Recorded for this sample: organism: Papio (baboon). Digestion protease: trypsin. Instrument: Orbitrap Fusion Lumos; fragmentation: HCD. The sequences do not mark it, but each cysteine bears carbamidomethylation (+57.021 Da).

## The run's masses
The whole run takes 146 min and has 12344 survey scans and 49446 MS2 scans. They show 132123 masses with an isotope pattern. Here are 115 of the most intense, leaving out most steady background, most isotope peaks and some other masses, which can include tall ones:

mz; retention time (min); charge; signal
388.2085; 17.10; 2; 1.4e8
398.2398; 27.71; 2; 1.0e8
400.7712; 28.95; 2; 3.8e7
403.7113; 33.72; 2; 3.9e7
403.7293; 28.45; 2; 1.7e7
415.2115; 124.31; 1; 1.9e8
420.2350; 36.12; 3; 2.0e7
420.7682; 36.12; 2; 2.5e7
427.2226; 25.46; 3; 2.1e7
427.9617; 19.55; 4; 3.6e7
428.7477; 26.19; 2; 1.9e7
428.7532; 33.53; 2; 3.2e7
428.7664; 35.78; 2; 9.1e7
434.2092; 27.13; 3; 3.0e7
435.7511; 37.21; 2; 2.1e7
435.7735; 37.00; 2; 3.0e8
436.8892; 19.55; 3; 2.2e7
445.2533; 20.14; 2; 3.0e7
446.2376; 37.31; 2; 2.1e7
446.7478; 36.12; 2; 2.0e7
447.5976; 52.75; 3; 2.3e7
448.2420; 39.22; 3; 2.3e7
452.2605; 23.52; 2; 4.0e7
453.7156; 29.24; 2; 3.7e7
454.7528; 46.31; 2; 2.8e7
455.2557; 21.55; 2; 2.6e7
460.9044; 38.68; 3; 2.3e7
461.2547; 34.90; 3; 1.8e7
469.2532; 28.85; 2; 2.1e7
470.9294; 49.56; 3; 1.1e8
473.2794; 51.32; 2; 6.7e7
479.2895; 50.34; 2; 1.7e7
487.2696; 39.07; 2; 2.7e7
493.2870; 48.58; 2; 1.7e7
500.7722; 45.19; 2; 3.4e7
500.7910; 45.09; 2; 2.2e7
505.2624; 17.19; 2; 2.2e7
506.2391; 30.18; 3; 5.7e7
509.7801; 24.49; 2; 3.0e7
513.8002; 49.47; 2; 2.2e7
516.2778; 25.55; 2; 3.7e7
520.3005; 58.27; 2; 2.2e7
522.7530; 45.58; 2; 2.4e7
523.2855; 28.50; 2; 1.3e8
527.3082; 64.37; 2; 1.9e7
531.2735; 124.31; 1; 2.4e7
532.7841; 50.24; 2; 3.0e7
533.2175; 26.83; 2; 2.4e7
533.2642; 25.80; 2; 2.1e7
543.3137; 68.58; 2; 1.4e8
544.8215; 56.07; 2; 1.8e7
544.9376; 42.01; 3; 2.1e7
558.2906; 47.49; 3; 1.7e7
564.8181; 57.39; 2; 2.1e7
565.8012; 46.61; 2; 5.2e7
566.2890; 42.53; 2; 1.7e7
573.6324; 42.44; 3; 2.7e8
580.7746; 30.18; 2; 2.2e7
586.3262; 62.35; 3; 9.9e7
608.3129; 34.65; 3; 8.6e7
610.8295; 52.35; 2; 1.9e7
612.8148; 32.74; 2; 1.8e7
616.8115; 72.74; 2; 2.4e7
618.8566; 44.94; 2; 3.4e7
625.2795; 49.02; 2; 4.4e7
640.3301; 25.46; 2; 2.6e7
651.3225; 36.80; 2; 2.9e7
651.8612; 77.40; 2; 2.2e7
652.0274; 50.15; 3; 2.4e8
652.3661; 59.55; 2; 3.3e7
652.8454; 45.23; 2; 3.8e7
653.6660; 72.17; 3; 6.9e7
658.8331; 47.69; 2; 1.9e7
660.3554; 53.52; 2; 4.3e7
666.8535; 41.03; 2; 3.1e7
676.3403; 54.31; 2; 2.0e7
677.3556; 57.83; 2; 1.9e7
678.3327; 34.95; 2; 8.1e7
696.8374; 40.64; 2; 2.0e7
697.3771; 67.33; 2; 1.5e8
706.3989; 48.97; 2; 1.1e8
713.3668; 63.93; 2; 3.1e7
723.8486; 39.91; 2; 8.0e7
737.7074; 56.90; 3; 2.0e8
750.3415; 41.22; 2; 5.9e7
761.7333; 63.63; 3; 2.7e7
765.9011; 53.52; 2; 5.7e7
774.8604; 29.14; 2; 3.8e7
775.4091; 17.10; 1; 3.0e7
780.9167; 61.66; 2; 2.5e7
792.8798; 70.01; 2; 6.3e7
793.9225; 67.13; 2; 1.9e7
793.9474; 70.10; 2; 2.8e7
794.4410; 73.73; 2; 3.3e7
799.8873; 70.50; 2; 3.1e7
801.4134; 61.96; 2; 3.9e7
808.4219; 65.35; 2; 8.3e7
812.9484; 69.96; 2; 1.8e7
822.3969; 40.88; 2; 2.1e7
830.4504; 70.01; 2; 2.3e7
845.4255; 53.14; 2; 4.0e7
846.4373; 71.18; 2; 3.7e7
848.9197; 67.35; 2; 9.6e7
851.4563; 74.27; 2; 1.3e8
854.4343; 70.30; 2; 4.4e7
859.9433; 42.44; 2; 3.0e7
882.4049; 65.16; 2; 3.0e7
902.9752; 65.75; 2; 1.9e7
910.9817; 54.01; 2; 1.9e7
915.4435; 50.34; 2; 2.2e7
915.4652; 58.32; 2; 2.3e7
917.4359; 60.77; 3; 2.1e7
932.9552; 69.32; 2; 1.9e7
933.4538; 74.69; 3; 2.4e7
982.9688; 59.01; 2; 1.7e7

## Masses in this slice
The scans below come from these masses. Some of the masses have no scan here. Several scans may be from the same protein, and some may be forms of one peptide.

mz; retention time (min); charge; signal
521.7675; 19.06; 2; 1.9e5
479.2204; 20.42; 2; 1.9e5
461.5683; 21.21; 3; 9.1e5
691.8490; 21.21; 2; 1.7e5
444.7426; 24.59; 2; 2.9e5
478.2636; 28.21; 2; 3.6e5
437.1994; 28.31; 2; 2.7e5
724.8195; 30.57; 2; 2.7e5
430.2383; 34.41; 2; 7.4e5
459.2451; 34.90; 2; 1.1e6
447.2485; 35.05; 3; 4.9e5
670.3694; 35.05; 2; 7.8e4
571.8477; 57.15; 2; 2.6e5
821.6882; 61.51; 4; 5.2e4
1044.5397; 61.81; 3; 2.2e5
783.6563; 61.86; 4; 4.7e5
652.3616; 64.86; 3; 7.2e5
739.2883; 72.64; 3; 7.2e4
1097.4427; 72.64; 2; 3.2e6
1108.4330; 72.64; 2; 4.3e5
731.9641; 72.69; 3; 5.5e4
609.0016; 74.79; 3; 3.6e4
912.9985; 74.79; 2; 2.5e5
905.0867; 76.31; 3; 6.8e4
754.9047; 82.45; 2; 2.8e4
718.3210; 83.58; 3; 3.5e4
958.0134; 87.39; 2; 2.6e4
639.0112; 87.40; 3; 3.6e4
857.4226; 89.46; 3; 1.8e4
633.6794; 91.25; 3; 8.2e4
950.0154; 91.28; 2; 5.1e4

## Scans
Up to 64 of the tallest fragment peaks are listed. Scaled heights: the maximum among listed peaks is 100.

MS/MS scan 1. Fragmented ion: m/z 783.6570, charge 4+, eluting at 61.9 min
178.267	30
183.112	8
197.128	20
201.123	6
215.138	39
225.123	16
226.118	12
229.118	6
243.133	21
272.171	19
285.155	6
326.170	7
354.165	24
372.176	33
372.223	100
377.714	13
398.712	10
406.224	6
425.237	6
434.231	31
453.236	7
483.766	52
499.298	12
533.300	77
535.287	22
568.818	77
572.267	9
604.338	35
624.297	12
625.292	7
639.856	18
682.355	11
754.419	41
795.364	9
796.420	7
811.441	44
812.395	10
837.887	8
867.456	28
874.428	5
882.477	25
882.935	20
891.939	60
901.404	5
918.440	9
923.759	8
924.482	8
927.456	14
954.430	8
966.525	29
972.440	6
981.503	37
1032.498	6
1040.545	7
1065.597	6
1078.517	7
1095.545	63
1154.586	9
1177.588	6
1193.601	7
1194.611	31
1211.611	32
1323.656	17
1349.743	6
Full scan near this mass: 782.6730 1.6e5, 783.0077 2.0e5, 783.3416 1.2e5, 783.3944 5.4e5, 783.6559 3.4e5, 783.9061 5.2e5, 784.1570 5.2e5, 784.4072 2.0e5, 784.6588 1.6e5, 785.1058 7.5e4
Assigned peaks:
197.128 → internal PV
201.123 → internal VE-CO
226.118 → internal AGP
229.118 → internal VE
272.171 → y2
285.155 → internal AAAA
326.170 → internal PVE
377.714 → y8++
398.712 → b8++
406.224 → y9++
434.231 → b9++
483.766 → b10++
499.298 → y5
533.300 → b11++
568.818 → b12++
604.338 → b13++
639.856 → b14++
754.419 → y8
796.420 → b8
811.441 → y9
867.456 → b9
882.477 → y10
882.935 → y22-H2O++
891.939 → y22++
927.456 → y23++
966.525 → b10
1040.545 → y12
1065.597 → b11
1154.586 → y14
1193.601 → y15-H2O
1211.611 → y15
1349.743 → b15
ID: [Acetyl]-AASKPVEAAVVAAAAPSSGSGVGGGGTAGPGTGGLPR
Match confidence: fairly high
Probable second peptide in the scan: ELEVNGIEFYPQK, charge 2, m/z 783.39; its peaks: b2 243.133, b3 372.176, y3 372.223, y4 535.287, y5 682.355, y7 924.482, y8 981.503, y9 1095.545, y10 1194.611, y11 1323.656

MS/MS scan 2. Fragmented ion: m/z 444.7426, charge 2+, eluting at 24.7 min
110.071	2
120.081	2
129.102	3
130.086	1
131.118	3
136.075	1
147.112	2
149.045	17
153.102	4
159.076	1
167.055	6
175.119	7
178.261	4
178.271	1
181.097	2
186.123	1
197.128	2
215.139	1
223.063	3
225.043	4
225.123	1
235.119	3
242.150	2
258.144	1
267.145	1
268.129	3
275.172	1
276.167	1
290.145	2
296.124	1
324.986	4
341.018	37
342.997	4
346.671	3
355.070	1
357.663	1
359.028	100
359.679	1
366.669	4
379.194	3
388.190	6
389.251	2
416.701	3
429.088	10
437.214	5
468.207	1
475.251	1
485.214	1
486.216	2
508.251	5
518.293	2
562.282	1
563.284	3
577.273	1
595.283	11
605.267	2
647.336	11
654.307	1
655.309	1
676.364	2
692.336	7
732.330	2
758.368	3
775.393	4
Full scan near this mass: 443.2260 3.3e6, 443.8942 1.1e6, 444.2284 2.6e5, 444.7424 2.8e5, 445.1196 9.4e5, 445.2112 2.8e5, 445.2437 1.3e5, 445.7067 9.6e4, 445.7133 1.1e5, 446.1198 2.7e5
Assigned peaks:
175.119 → y1
225.123 → b2-NH3
242.150 → b2
276.167 → y2
379.194 → y6-H2O++
389.251 → y3
518.293 → y4
647.336 → y5
758.368 → y6-NH3
775.393 → y6
ID: IQEELTR
Match confidence: low
Also possible: LQEELTR (very low)
The sequence fits with Ile and with Leu.

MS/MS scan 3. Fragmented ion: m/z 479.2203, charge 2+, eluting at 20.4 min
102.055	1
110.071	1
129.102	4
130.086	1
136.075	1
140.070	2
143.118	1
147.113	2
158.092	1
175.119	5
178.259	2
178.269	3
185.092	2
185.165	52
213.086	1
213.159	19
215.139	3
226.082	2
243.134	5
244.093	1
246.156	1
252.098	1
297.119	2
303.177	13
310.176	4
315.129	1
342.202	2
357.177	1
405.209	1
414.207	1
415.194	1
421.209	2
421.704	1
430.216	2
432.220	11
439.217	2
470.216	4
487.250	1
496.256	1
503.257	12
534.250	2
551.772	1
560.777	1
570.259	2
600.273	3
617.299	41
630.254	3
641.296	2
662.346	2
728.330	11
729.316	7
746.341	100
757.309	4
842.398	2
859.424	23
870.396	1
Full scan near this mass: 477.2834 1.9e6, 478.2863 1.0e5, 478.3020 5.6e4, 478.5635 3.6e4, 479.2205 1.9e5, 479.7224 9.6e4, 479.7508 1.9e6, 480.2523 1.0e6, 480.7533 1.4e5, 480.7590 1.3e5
Assigned peaks:
102.055 → imm E
129.102 → y1-H2O
130.086 → y1-NH3
136.075 → imm Y
147.113 → y1
213.086 → b2-NH3
310.176 → y2
415.194 → y7++
421.209 → y3-H2O
439.217 → y3
470.216 → parent-H2O++
570.259 → y4
630.254 → b6-H2O
641.296 → y5
728.330 → y6
ID: QTSAMEYK
Match confidence: fairly high
Probable second peptide in the scan: VLENAEGAR, charge 2, m/z 479.75; its peaks: y1 175.119, b2 213.159, y2 246.156, y3 303.177, b3 342.202, y4 432.220, y5 503.257, y6 617.299, y7 746.341, y8 859.424

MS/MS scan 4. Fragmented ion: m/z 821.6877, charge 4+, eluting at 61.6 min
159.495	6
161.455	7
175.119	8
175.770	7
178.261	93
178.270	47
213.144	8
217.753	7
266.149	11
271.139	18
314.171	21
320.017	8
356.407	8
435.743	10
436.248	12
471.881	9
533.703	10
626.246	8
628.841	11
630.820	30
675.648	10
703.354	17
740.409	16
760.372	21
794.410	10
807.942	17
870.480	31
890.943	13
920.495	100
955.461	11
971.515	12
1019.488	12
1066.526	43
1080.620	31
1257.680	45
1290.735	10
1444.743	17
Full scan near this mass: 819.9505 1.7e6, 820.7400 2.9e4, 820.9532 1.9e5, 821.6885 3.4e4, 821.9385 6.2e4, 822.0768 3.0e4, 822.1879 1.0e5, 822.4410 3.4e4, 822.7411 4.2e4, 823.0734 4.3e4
Assigned peaks:
175.119 → y1
266.149 → internal PPA
435.743 → y8++
630.820 → b15++
794.410 → b9
807.942 → y16++
870.480 → y8
920.495 → y19++
1066.526 → b13
1080.620 → y10
1444.743 → b17
ID: SLSALHGAGGSAGPPALPGAPAASAHPLPPGPLFSR
Match confidence: low

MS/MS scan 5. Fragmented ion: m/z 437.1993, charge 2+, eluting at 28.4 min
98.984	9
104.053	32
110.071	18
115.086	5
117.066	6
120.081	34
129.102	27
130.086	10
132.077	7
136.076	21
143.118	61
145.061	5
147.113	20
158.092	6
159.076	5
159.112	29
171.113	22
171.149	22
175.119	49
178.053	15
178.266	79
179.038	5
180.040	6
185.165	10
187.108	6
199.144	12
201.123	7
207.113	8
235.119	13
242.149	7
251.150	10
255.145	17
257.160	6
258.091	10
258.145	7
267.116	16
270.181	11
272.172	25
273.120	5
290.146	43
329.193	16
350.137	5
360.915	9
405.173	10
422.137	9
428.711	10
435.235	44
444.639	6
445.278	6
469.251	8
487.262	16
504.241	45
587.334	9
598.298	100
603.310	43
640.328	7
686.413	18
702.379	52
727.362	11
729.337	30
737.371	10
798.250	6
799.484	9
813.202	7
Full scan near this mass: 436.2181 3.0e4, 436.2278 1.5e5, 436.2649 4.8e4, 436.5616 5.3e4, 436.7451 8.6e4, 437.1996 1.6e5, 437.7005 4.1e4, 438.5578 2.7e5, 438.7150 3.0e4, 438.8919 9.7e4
Assigned peaks:
104.053 → imm M
117.066 → a2
136.076 → imm Y
145.061 → b2
158.092 → y1-NH3
175.119 → y1
255.145 → y2-NH3
258.091 → b3-H2O
272.172 → y2
435.235 → y3
598.298 → y4
729.337 → y5
ID: GSMYYPR
Match confidence: high

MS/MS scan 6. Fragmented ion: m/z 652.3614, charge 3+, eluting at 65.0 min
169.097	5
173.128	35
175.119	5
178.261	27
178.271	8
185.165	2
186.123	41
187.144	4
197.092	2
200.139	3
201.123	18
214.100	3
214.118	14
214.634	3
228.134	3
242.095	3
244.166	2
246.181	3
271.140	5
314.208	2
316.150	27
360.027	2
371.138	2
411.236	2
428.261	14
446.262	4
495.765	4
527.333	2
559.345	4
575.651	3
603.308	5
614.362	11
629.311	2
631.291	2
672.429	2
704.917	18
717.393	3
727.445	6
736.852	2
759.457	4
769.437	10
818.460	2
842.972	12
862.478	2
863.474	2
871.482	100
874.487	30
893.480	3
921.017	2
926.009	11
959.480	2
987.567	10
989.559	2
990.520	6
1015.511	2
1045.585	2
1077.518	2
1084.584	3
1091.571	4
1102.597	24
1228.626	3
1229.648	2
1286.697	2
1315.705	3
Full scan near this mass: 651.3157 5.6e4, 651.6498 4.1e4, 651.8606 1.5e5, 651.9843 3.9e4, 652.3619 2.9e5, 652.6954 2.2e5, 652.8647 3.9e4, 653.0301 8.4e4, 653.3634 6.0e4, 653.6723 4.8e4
Assigned peaks:
175.119 → y1
186.123 → a2
197.092 → b2-NH3
214.118 → b2
214.634 → y4++
271.140 → b3
314.208 → internal LLS
411.236 → y4-NH3
428.261 → y4
527.333 → y5
614.362 → y6
704.917 → y13++
727.445 → y7
769.437 → y14++
842.972 → y15++
862.478 → y16-H2O++
871.482 → y16++
921.017 → y17++
1228.626 → b11
ID: NVGFEPVRDTLLSVPGVR
Match confidence: high
Probable second peptide in the scan: SLDLDSIIAEVK, charge 2, m/z 651.86; its peaks: b2 201.123, y2 246.181, b3 316.150, y4 446.262, y5 559.345, b6 631.291, y6 672.429, y7 759.457, y8 874.487, y9 987.567, y10 1102.597

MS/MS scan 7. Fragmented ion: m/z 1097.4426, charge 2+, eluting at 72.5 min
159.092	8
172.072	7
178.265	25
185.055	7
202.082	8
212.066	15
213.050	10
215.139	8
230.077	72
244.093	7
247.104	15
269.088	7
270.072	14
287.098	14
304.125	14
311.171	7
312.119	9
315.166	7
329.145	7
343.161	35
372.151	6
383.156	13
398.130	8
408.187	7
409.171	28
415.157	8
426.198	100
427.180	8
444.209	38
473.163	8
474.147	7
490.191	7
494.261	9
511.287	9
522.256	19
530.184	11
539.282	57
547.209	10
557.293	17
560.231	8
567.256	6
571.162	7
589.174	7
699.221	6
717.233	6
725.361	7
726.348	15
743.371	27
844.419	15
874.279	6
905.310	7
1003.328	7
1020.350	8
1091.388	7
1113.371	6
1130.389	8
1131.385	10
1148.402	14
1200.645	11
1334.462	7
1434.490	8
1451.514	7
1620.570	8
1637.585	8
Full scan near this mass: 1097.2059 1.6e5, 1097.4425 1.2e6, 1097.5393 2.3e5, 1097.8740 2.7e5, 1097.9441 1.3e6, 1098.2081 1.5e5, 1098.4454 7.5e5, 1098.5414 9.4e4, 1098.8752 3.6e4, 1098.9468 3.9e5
Assigned peaks:
159.092 → imm W
172.072 → internal GN
202.082 → a2
212.066 → b2-H2O
213.050 → b2-NH3
215.139 → internal LT
230.077 → b2
244.093 → internal DQ
247.104 → y2
287.098 → y3-NH3
304.125 → y3
315.166 → a3
343.161 → b3
372.151 → internal DQQ
415.157 → y4-H2O
426.198 → b4-H2O
427.180 → b4-NH3
444.209 → b4
473.163 → y5-NH3
474.147 → internal QDDD
490.191 → y5
530.184 → y6-NH3
539.282 → b5-H2O
547.209 → y6
557.293 → b5
725.361 → b6-H2O
726.348 → b6-NH3
743.371 → b6
844.419 → b7
874.279 → y9-H2O
1003.328 → y10-NH3
1020.350 → y10
1130.389 → y11-H2O
1131.385 → y11-NH3
1148.402 → y11
1434.490 → y14-NH3
1451.514 → y14
1620.570 → y15-NH3
1637.585 → y15
ID: DNLTLWTSDQQDDDGGEGNN
Match confidence: high

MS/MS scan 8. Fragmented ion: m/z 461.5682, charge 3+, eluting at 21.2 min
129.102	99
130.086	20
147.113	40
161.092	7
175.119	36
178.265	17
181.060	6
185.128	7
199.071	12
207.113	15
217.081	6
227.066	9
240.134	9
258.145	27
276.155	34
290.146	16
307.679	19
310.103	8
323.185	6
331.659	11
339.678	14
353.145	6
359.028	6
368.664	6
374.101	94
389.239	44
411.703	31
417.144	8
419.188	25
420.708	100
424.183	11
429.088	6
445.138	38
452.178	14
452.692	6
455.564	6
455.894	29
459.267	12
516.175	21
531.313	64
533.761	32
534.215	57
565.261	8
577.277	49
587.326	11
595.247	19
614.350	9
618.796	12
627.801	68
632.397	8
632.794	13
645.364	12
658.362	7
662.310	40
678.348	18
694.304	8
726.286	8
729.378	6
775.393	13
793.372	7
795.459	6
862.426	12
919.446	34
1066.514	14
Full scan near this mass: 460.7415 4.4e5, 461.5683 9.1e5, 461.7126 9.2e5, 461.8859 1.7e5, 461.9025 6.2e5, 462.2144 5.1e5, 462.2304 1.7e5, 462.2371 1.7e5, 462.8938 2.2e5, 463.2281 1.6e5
Assigned peaks:
175.119 → y1
240.134 → internal GSL-H2O
258.145 → internal GSL
290.146 → y2
331.659 → y5++
419.188 → y3
455.564 → parent-H2O+++
455.894 → parent-NH3+++
533.761 → y9++
534.215 → y4
577.277 → y10++
618.796 → y11-H2O++
627.801 → y11++
662.310 → y5
775.393 → y6
862.426 → y7
919.446 → y8
1066.514 → y9
ID: KTSFGSLKDEDR
Match confidence: high
Probable second peptide in the scan: EDM[Oxidation]AALEK, charge 2, m/z 461.71; its peaks: y1 147.113, y2 276.155, y3 389.239, y5 531.313, y6 678.348, y7 793.372

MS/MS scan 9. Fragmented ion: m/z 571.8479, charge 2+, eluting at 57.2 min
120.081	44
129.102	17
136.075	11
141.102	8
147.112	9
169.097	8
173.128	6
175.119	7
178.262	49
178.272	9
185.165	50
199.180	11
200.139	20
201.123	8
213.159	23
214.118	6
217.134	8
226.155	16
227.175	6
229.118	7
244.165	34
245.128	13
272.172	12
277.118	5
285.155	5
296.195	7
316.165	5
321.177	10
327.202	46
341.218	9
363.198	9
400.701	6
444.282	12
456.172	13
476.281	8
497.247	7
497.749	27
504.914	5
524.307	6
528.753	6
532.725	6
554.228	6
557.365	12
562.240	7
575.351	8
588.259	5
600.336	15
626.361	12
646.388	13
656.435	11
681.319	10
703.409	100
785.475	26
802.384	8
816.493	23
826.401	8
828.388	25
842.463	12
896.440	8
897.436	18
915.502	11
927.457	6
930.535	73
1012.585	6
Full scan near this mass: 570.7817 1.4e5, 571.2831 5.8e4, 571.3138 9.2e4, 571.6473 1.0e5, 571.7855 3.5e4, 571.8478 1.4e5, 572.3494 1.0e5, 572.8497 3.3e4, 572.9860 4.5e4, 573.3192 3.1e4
Assigned peaks:
175.119 → y1
185.165 → a2
213.159 → b2
285.155 → internal NIG
327.202 → b3
341.218 → internal IGAV
363.198 → y3
476.281 → y4
575.351 → y5
646.388 → y6
703.409 → y7
816.493 → y8
930.535 → y9
1012.585 → y10-NH3
ID: IVNIGAVLSTR
Match confidence: high

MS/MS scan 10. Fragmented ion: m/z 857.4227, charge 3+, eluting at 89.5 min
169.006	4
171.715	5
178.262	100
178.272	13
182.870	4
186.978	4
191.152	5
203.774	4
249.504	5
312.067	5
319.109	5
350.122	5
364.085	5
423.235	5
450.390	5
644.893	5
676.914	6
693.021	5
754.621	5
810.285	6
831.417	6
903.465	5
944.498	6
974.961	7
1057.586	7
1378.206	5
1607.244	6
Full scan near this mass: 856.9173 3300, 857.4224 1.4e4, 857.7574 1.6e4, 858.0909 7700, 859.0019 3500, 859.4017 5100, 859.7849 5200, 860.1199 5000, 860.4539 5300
Assigned peaks:
831.417 → y7
903.465 → y16-H2O++
944.498 → y8
1057.586 → y9
ID: RDTMADGPWDSPALILELEDAVR
Match confidence: low

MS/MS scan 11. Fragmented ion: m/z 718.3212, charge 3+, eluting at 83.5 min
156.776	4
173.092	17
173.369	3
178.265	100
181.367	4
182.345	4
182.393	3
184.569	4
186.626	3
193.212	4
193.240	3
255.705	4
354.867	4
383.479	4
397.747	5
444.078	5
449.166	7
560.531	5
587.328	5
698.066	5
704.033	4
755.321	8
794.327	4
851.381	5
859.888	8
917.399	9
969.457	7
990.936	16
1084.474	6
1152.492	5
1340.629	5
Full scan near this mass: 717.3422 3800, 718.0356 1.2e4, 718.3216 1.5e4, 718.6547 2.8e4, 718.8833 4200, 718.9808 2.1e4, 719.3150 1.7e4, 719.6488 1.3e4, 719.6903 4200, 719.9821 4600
Assigned peaks:
173.092 → b2
755.321 → y6
851.381 → y7-NH3
859.888 → y15++
917.399 → y16++
969.457 → y8
990.936 → y17++
1084.474 → y9
ID: TAFDDAIAELDTLNEDSYK, carrying a sodium ion in place of a proton (+21.982 Da) at an undetermined site
Match confidence: low

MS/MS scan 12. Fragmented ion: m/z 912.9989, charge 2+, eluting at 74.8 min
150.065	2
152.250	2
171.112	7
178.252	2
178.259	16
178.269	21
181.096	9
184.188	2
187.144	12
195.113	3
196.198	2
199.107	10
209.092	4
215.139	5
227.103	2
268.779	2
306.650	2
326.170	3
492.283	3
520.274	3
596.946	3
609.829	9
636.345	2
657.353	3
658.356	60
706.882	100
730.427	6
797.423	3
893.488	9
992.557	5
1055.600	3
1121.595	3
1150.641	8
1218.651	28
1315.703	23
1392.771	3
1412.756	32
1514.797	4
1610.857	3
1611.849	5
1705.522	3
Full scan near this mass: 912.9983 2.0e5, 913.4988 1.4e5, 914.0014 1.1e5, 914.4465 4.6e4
Assigned peaks:
171.112 → internal PT-CO
181.096 → internal PT-H2O
187.144 → a2
195.113 → internal PP
199.107 → internal PT
209.092 → internal PE-H2O
215.139 → b2
227.103 → internal PE
326.170 → internal PEV
492.283 → b5-H2O
520.274 → internal PPPEV
609.829 → y10++
658.356 → y11++
706.882 → y12++
730.427 → y6
797.423 → y14-NH3++
893.488 → y7
992.557 → y8
1121.595 → y9
1218.651 → y10
1315.703 → y11
1412.756 → y12
1610.857 → y14
1611.849 → y14 iso1
ID: TLPTPPPEVYPTMLLR
Match confidence: high

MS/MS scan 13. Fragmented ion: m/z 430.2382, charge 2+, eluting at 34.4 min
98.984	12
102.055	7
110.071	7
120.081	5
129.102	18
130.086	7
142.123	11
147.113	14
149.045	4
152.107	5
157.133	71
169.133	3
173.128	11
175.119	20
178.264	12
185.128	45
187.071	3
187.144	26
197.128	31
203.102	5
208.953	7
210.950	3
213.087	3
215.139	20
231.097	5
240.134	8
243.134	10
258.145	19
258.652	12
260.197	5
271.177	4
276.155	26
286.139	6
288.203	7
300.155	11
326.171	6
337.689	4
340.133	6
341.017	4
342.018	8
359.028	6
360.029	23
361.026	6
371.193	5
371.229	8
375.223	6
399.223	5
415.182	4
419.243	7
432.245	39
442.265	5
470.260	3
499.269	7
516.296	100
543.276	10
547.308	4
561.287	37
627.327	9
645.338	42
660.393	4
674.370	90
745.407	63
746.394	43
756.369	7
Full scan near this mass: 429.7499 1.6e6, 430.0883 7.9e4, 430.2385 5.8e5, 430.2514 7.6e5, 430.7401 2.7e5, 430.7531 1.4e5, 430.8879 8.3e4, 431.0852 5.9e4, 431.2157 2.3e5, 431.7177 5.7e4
Assigned peaks:
102.055 → imm E
175.119 → y1
187.144 → a2
197.128 → b2-H2O
215.139 → b2
258.652 → y4++
271.177 → y2-NH3
288.203 → y2
326.171 → b3-H2O
419.243 → y3
499.269 → y4-NH3
516.296 → y4
627.327 → y5-H2O
645.338 → y5
ID: LTEPMIR
Match confidence: high
Probable second peptide in the scan: LALEGVEK, charge 2, m/z 429.75; its peaks: y1 147.113, b2 185.128, y2 276.155, y3 375.223, y4 432.245, y5 561.287, y6 674.370, y7 745.407

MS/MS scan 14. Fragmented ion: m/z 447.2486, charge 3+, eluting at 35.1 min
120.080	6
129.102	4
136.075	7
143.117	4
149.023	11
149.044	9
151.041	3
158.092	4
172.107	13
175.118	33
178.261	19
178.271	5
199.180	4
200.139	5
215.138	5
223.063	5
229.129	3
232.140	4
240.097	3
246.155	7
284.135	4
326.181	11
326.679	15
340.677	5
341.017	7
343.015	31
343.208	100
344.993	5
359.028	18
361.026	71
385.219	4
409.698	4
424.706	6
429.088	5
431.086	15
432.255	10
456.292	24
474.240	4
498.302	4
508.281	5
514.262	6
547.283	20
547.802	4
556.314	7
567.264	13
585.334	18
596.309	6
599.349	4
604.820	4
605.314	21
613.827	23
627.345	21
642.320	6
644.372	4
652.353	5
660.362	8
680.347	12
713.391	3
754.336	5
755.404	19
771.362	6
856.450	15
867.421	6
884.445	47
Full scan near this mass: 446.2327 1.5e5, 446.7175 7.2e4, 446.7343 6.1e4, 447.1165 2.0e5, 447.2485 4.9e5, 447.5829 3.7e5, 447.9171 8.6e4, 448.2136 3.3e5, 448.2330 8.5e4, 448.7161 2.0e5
Assigned peaks:
158.092 → y1-NH3
172.107 → y3++
175.118 → y1
229.129 → y2-NH3
246.155 → y2
326.181 → y3-NH3
343.208 → y3
385.219 → b3
456.292 → y4
498.302 → b4
514.262 → internal DRLE
556.314 → y9++
585.334 → y5
599.349 → a5
604.820 → y10-H2O++
605.314 → y10-NH3++
613.827 → y10++
627.345 → b5
713.391 → y6
755.404 → b6
856.450 → a7
867.421 → b7-NH3
884.445 → b7
ID: IDRLEQELPAR
Match confidence: high

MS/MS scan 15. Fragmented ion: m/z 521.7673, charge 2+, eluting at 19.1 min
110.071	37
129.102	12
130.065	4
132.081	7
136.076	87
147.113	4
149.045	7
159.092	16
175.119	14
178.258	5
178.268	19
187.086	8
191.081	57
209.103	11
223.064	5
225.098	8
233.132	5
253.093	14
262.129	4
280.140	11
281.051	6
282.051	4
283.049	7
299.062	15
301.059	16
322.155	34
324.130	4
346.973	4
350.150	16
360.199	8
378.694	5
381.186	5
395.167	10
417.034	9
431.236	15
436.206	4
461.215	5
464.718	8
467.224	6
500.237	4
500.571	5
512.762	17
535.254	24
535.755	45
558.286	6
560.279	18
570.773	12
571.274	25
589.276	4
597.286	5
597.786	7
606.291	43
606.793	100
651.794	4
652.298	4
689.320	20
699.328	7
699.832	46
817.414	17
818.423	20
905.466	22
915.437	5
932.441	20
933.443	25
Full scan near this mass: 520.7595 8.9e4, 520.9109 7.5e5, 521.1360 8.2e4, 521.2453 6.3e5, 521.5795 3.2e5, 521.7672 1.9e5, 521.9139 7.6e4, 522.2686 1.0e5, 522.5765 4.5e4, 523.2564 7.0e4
Assigned peaks:
110.071 → imm H
175.119 → y1
225.098 → b2
512.762 → parent-H2O++
818.423 → y7
905.466 → y8
ID: HSQTDLVSR
Match confidence: fairly high
Probable second peptide in the scan: YWAAHDKEEAANR, charge 3, m/z 520.91; its peaks: b2 350.150, y3 360.199, y4 431.236, y5 560.279, y6 689.320, y7 817.414, y8 932.441

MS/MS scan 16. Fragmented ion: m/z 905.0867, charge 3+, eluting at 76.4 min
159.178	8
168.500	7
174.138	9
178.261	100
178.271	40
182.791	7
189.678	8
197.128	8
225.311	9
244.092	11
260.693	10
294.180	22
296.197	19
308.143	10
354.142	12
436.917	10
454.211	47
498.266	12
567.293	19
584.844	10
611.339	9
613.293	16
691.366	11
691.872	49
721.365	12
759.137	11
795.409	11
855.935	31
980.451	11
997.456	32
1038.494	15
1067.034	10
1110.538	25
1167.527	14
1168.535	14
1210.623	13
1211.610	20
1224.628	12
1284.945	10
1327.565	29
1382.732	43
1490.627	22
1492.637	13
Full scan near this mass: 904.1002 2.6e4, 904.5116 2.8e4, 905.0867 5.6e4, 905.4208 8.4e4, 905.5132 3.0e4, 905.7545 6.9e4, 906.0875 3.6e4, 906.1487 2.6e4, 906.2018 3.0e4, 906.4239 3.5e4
Assigned peaks:
294.180 → y2
454.211 → y3
498.266 → b5
567.293 → y4
611.339 → internal PGTELL
613.293 → b6
795.409 → y6
997.456 → b10
1038.494 → y8
1110.538 → b11
1167.527 → y9
1168.535 → y9 iso1
1327.565 → y10
1490.627 → y11
ID: IAGQQDPGTELLYCENEDLICFK
Match confidence: high

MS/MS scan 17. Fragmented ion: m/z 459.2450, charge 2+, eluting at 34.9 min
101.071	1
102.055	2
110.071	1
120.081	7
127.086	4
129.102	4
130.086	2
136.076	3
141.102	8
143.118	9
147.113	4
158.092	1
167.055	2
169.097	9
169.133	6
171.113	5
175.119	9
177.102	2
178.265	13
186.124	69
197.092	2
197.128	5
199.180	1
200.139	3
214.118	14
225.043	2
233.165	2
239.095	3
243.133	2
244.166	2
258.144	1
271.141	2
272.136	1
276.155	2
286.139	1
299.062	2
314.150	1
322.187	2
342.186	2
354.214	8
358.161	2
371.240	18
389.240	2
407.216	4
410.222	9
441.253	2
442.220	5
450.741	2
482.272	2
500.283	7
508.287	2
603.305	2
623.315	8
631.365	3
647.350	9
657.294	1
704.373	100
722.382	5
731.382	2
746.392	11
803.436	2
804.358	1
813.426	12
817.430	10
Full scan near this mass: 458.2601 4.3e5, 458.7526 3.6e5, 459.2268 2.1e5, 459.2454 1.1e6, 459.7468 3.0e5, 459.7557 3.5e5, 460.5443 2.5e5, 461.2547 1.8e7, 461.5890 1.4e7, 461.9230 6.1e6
Relative to scan 6, this peptide measures about 1037.59 Da lighter. Recurring here: that scan's b2, b3 and y1.
Assigned peaks:
102.055 → imm E
120.081 → imm F
158.092 → y1-NH3
169.133 → internal PV-CO
175.119 → y1
186.124 → a2
197.092 → b2-NH3
197.128 → internal PV
214.118 → b2
271.141 → b3
354.214 → y3-NH3
371.240 → y3
482.272 → y4-H2O
500.283 → y4
647.350 → y5
704.373 → y6
803.436 → y7
ID: NVGFEPVR
Match confidence: high
Probable second peptide in the scan: VADLELEK, charge 2, m/z 458.75; its peaks: y1 147.113, b2 171.113, y2 276.155, b3 286.139, y3 389.240, y5 631.365, y6 746.392, y7 817.430

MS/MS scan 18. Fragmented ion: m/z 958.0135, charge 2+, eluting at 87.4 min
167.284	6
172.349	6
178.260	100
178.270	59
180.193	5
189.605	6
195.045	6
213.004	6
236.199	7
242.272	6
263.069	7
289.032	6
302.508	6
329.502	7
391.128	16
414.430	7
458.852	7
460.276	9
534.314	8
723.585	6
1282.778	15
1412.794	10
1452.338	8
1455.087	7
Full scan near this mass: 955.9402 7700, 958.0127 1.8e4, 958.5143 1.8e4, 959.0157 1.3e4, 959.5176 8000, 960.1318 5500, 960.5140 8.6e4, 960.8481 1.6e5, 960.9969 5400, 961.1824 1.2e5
Assigned peaks:
263.069 → b2
391.128 → b3
460.276 → y4
1282.778 → y12
ID: M[Oxidation]DQLEGQLLAQVLALEK
Match confidence: fairly high

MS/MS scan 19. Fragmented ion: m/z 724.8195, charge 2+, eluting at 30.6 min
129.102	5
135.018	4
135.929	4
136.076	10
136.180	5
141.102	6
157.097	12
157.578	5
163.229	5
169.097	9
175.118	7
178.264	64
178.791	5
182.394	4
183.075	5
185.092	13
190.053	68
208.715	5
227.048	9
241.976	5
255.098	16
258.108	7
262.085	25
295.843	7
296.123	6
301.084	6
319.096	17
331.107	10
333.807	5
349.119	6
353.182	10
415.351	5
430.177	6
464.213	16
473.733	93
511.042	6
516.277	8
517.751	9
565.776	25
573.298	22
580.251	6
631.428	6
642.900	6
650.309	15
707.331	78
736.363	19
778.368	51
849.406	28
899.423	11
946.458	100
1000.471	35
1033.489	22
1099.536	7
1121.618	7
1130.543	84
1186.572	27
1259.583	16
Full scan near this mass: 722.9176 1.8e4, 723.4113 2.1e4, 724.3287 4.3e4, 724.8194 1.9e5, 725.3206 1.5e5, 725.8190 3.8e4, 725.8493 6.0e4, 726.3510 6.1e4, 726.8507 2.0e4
Assigned peaks:
141.102 → internal PA-CO
157.097 → internal PS-CO
169.097 → internal PA
175.118 → y1
185.092 → internal PS
190.053 → b1
255.098 → b2-CH4SO
301.084 → b2-H2O
319.096 → b2
353.182 → internal PSPA
473.733 → y10++
565.776 → y12++
650.309 → y6
707.331 → y7
778.368 → y8
849.406 → y9
946.458 → y10
1033.489 → y11
1130.543 → y12
1259.583 → y13
ID: [Acetyl]-M[Oxidation]EPSPAAGGSETTR
Match confidence: high

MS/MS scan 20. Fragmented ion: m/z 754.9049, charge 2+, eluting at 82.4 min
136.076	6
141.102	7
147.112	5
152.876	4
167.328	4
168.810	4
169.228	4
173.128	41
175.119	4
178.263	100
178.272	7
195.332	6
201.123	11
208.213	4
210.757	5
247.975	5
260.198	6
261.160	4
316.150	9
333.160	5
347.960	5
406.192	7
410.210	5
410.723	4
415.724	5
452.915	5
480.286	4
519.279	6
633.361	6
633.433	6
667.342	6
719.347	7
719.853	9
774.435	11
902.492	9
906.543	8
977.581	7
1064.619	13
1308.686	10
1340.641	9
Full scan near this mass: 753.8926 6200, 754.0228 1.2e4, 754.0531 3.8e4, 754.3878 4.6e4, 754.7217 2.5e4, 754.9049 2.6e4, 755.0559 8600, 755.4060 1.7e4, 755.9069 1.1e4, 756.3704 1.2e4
Assigned peaks:
147.112 → y1
173.128 → a2
201.123 → b2
260.198 → y2
316.150 → b3
633.433 → y5
906.543 → y7
977.581 → y8
1064.619 → y9
1308.686 → y11
ID: SLDESALCIFILK
Match confidence: high
Probable second peptide in the scan: SINPDEAVAYGAAVQAAILSGDK, charge 3, m/z 754.05; its peaks: y4 406.192, y5 519.279, y8 774.435, y9 902.492

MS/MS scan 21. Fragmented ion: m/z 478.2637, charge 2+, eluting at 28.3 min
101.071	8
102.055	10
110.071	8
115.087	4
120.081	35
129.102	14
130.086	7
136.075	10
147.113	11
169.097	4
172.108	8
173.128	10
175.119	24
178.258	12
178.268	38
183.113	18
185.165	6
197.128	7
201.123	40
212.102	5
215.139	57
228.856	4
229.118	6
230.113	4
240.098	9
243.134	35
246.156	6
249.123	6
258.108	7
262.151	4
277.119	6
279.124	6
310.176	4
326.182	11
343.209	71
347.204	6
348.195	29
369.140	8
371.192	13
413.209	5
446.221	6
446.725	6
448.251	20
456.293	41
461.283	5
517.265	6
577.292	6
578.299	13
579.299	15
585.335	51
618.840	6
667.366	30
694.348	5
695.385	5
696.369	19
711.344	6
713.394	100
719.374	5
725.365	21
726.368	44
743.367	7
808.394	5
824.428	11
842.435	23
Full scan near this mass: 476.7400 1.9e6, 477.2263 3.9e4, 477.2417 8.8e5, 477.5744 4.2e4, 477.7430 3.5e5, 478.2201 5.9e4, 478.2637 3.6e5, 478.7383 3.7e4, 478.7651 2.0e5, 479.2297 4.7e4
Compared with scan 14, this peptide measures about 384.21 Da lighter. Shared peaks include that scan's y1, y2, y3, y4, y5 and y6. Shifted by that mass: that scan's b5 to 243.134 (b2 here), b6 to 371.192 (b3 here).
Assigned peaks:
101.071 → imm Q
102.055 → imm E
169.097 → internal PA
175.119 → y1
215.139 → a2
230.113 → internal EQ-CO
240.098 → internal EQ-H2O
243.134 → b2
246.156 → y2
258.108 → internal EQ
326.182 → y3-NH3
343.209 → y3
348.195 → y6-H2O++
371.192 → b3
413.209 → y7-NH3++
456.293 → y4
585.335 → y5
695.385 → y6-H2O
696.369 → y6-NH3
713.394 → y6
824.428 → y7-H2O
842.435 → y7
ID: LEQELPAR
Match confidence: high

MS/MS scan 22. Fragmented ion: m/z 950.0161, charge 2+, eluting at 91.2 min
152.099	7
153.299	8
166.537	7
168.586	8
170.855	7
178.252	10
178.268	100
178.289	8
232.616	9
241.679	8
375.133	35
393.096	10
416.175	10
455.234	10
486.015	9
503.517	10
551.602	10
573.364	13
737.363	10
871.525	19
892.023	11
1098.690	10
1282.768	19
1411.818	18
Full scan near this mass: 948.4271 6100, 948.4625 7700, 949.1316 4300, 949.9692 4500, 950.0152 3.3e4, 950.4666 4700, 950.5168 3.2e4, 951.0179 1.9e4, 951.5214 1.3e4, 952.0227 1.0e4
Assigned peaks:
375.133 → b3
573.364 → y5
871.525 → y8
1282.768 → y12
1411.818 → y13
ID: MDQLEGQLLAQVLALEK
Match confidence: fairly high

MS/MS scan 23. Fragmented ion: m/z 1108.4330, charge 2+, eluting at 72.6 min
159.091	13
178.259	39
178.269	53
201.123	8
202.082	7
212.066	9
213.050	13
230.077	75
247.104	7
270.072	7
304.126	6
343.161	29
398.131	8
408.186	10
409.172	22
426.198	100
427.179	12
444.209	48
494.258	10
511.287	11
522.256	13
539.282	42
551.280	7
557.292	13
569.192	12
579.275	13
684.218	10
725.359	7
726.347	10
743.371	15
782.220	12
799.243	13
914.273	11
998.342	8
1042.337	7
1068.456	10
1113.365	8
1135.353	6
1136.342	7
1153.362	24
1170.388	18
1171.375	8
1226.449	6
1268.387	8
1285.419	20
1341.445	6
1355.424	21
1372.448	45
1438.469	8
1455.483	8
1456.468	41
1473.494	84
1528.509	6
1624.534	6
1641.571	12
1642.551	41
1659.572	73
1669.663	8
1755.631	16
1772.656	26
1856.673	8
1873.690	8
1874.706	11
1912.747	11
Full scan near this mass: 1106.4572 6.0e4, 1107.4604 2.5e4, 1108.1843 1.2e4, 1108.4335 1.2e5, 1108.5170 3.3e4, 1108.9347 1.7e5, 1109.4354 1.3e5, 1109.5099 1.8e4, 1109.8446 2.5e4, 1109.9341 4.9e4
Relative to scan 7, the neutral mass is about 21.98 Da heavier. Recurring here: that scan's b2, b3, b4, b5, b6, y2 and y3. Shifted by that mass: scan 7's y10 to 1042.337, y11 to 1170.388, y14 to 1473.494, y15 to 1659.572.
Assigned peaks:
159.091 → imm W
202.082 → a2
212.066 → b2-H2O
213.050 → b2-NH3
230.077 → b2
247.104 → y2
304.126 → y3
343.161 → b3
426.198 → b4-H2O
427.179 → b4-NH3
444.209 → b4
539.282 → b5-H2O
557.292 → b5
684.218 → y7
725.359 → b6-H2O
726.347 → b6-NH3
743.371 → b6
782.220 → y8-NH3
799.243 → y8
914.273 → y9
1042.337 → y10
1153.362 → y11-NH3
1170.388 → y11
1268.387 → y12-NH3
1285.419 → y12
1355.424 → y13-NH3
1372.448 → y13
1455.483 → y14-H2O
1456.468 → y14-NH3
1473.494 → y14
1641.571 → y15-H2O
1642.551 → y15-NH3
1659.572 → y15
1669.663 → b14
1755.631 → y16-NH3
1772.656 → y16
1856.673 → y17-NH3
1873.690 → y17
1874.706 → y17 iso1
1912.747 → b17
ID: DNLTLWTSDQQDDDGGEGNN, carrying a sodium ion in place of a proton (+21.982 Da) at an undetermined site
Match confidence: fairly high

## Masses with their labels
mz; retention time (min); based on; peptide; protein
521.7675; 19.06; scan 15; HSQTDLVSR; TP53I11
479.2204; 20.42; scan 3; QTSAMEYK; CANX
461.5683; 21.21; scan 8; KTSFGSLKDEDR; NDUFV1
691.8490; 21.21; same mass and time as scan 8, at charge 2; KTSFGSLKDEDR; NDUFV1
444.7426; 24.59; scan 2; IQEELTR (I or L uncertain); KIF5C
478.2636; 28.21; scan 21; LEQELPAR; NPTXR
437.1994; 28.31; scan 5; GSMYYPR; GDAP1
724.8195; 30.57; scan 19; [Acetyl]-M[Oxidation]EPSPAAGGSETTR; SLC30A3
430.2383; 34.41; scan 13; LTEPMIR; NDUFS1
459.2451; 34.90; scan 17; NVGFEPVR; SLC30A3
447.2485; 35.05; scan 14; IDRLEQELPAR; NPTXR
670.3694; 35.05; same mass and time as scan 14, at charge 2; IDRLEQELPAR; NPTXR
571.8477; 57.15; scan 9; IVNIGAVLSTR; GRIN1
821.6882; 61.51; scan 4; SLSALHGAGGSAGPPALPGAPAASAHPLPPGPLFSR (uncertain); NPTXR, if the peptide is right
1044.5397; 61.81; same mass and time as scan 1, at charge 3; [Acetyl]-AASKPVEAAVVAAAAPSSGSGVGGGGTAGPGTGGLPR; Mitochondrial import receptor subunit TOM70 (A0A096MTQ6)
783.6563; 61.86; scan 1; [Acetyl]-AASKPVEAAVVAAAAPSSGSGVGGGGTAGPGTGGLPR; Mitochondrial import receptor subunit TOM70 (A0A096MTQ6)
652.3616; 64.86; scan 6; NVGFEPVRDTLLSVPGVR; SLC30A3
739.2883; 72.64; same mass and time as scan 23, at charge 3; DNLTLWTSDQQDDDGGEGNN and a sodium ion in place of a proton (+21.982 Da), position not fixed by the fragments; YWHAG
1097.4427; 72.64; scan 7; DNLTLWTSDQQDDDGGEGNN; YWHAG
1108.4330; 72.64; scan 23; DNLTLWTSDQQDDDGGEGNN with a sodium ion in place of a proton (+21.982 Da) (unlocalised); YWHAG
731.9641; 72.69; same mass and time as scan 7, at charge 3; DNLTLWTSDQQDDDGGEGNN; YWHAG
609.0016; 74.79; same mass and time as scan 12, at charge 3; TLPTPPPEVYPTMLLR; glutathione transferase (A0A2I3MAK1)
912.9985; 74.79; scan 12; TLPTPPPEVYPTMLLR; glutathione transferase (A0A2I3MAK1)
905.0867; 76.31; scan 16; IAGQQDPGTELLYCENEDLICFK; HINT3
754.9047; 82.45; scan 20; SLDESALCIFILK; PLXNA4
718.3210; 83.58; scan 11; TAFDDAIAELDTLNEDSYK and a sodium ion in place of a proton (+21.982 Da), position not fixed by the fragments (only a guess); YWHAG, if the peptide is right
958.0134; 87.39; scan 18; M[Oxidation]DQLEGQLLAQVLALEK; NPTXR
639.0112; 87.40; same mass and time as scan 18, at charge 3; M[Oxidation]DQLEGQLLAQVLALEK; NPTXR
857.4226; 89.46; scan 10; RDTMADGPWDSPALILELEDAVR (uncertain); NPTXR, if the peptide is right
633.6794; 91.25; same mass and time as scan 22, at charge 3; MDQLEGQLLAQVLALEK; NPTXR
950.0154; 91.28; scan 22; MDQLEGQLLAQVLALEK; NPTXR

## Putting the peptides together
- Scans 6, 17 and 19: 3 peptides of Probable proton-coupled zinc antiporter SLC30A3 (SLC30A3, A0A2I3N9Q5, Papio anubis). These scans cover residues 1-14 and 299-316 of its 388 residues.
- Scans 14, 18, 21 and 22: 3 peptides of Neuronal pentraxin receptor (NPTXR, A0A096NK41, Papio anubis). These scans cover residues 204-214 and 235-251 of its 500 residues. Scans 4 and 10 may belong here too.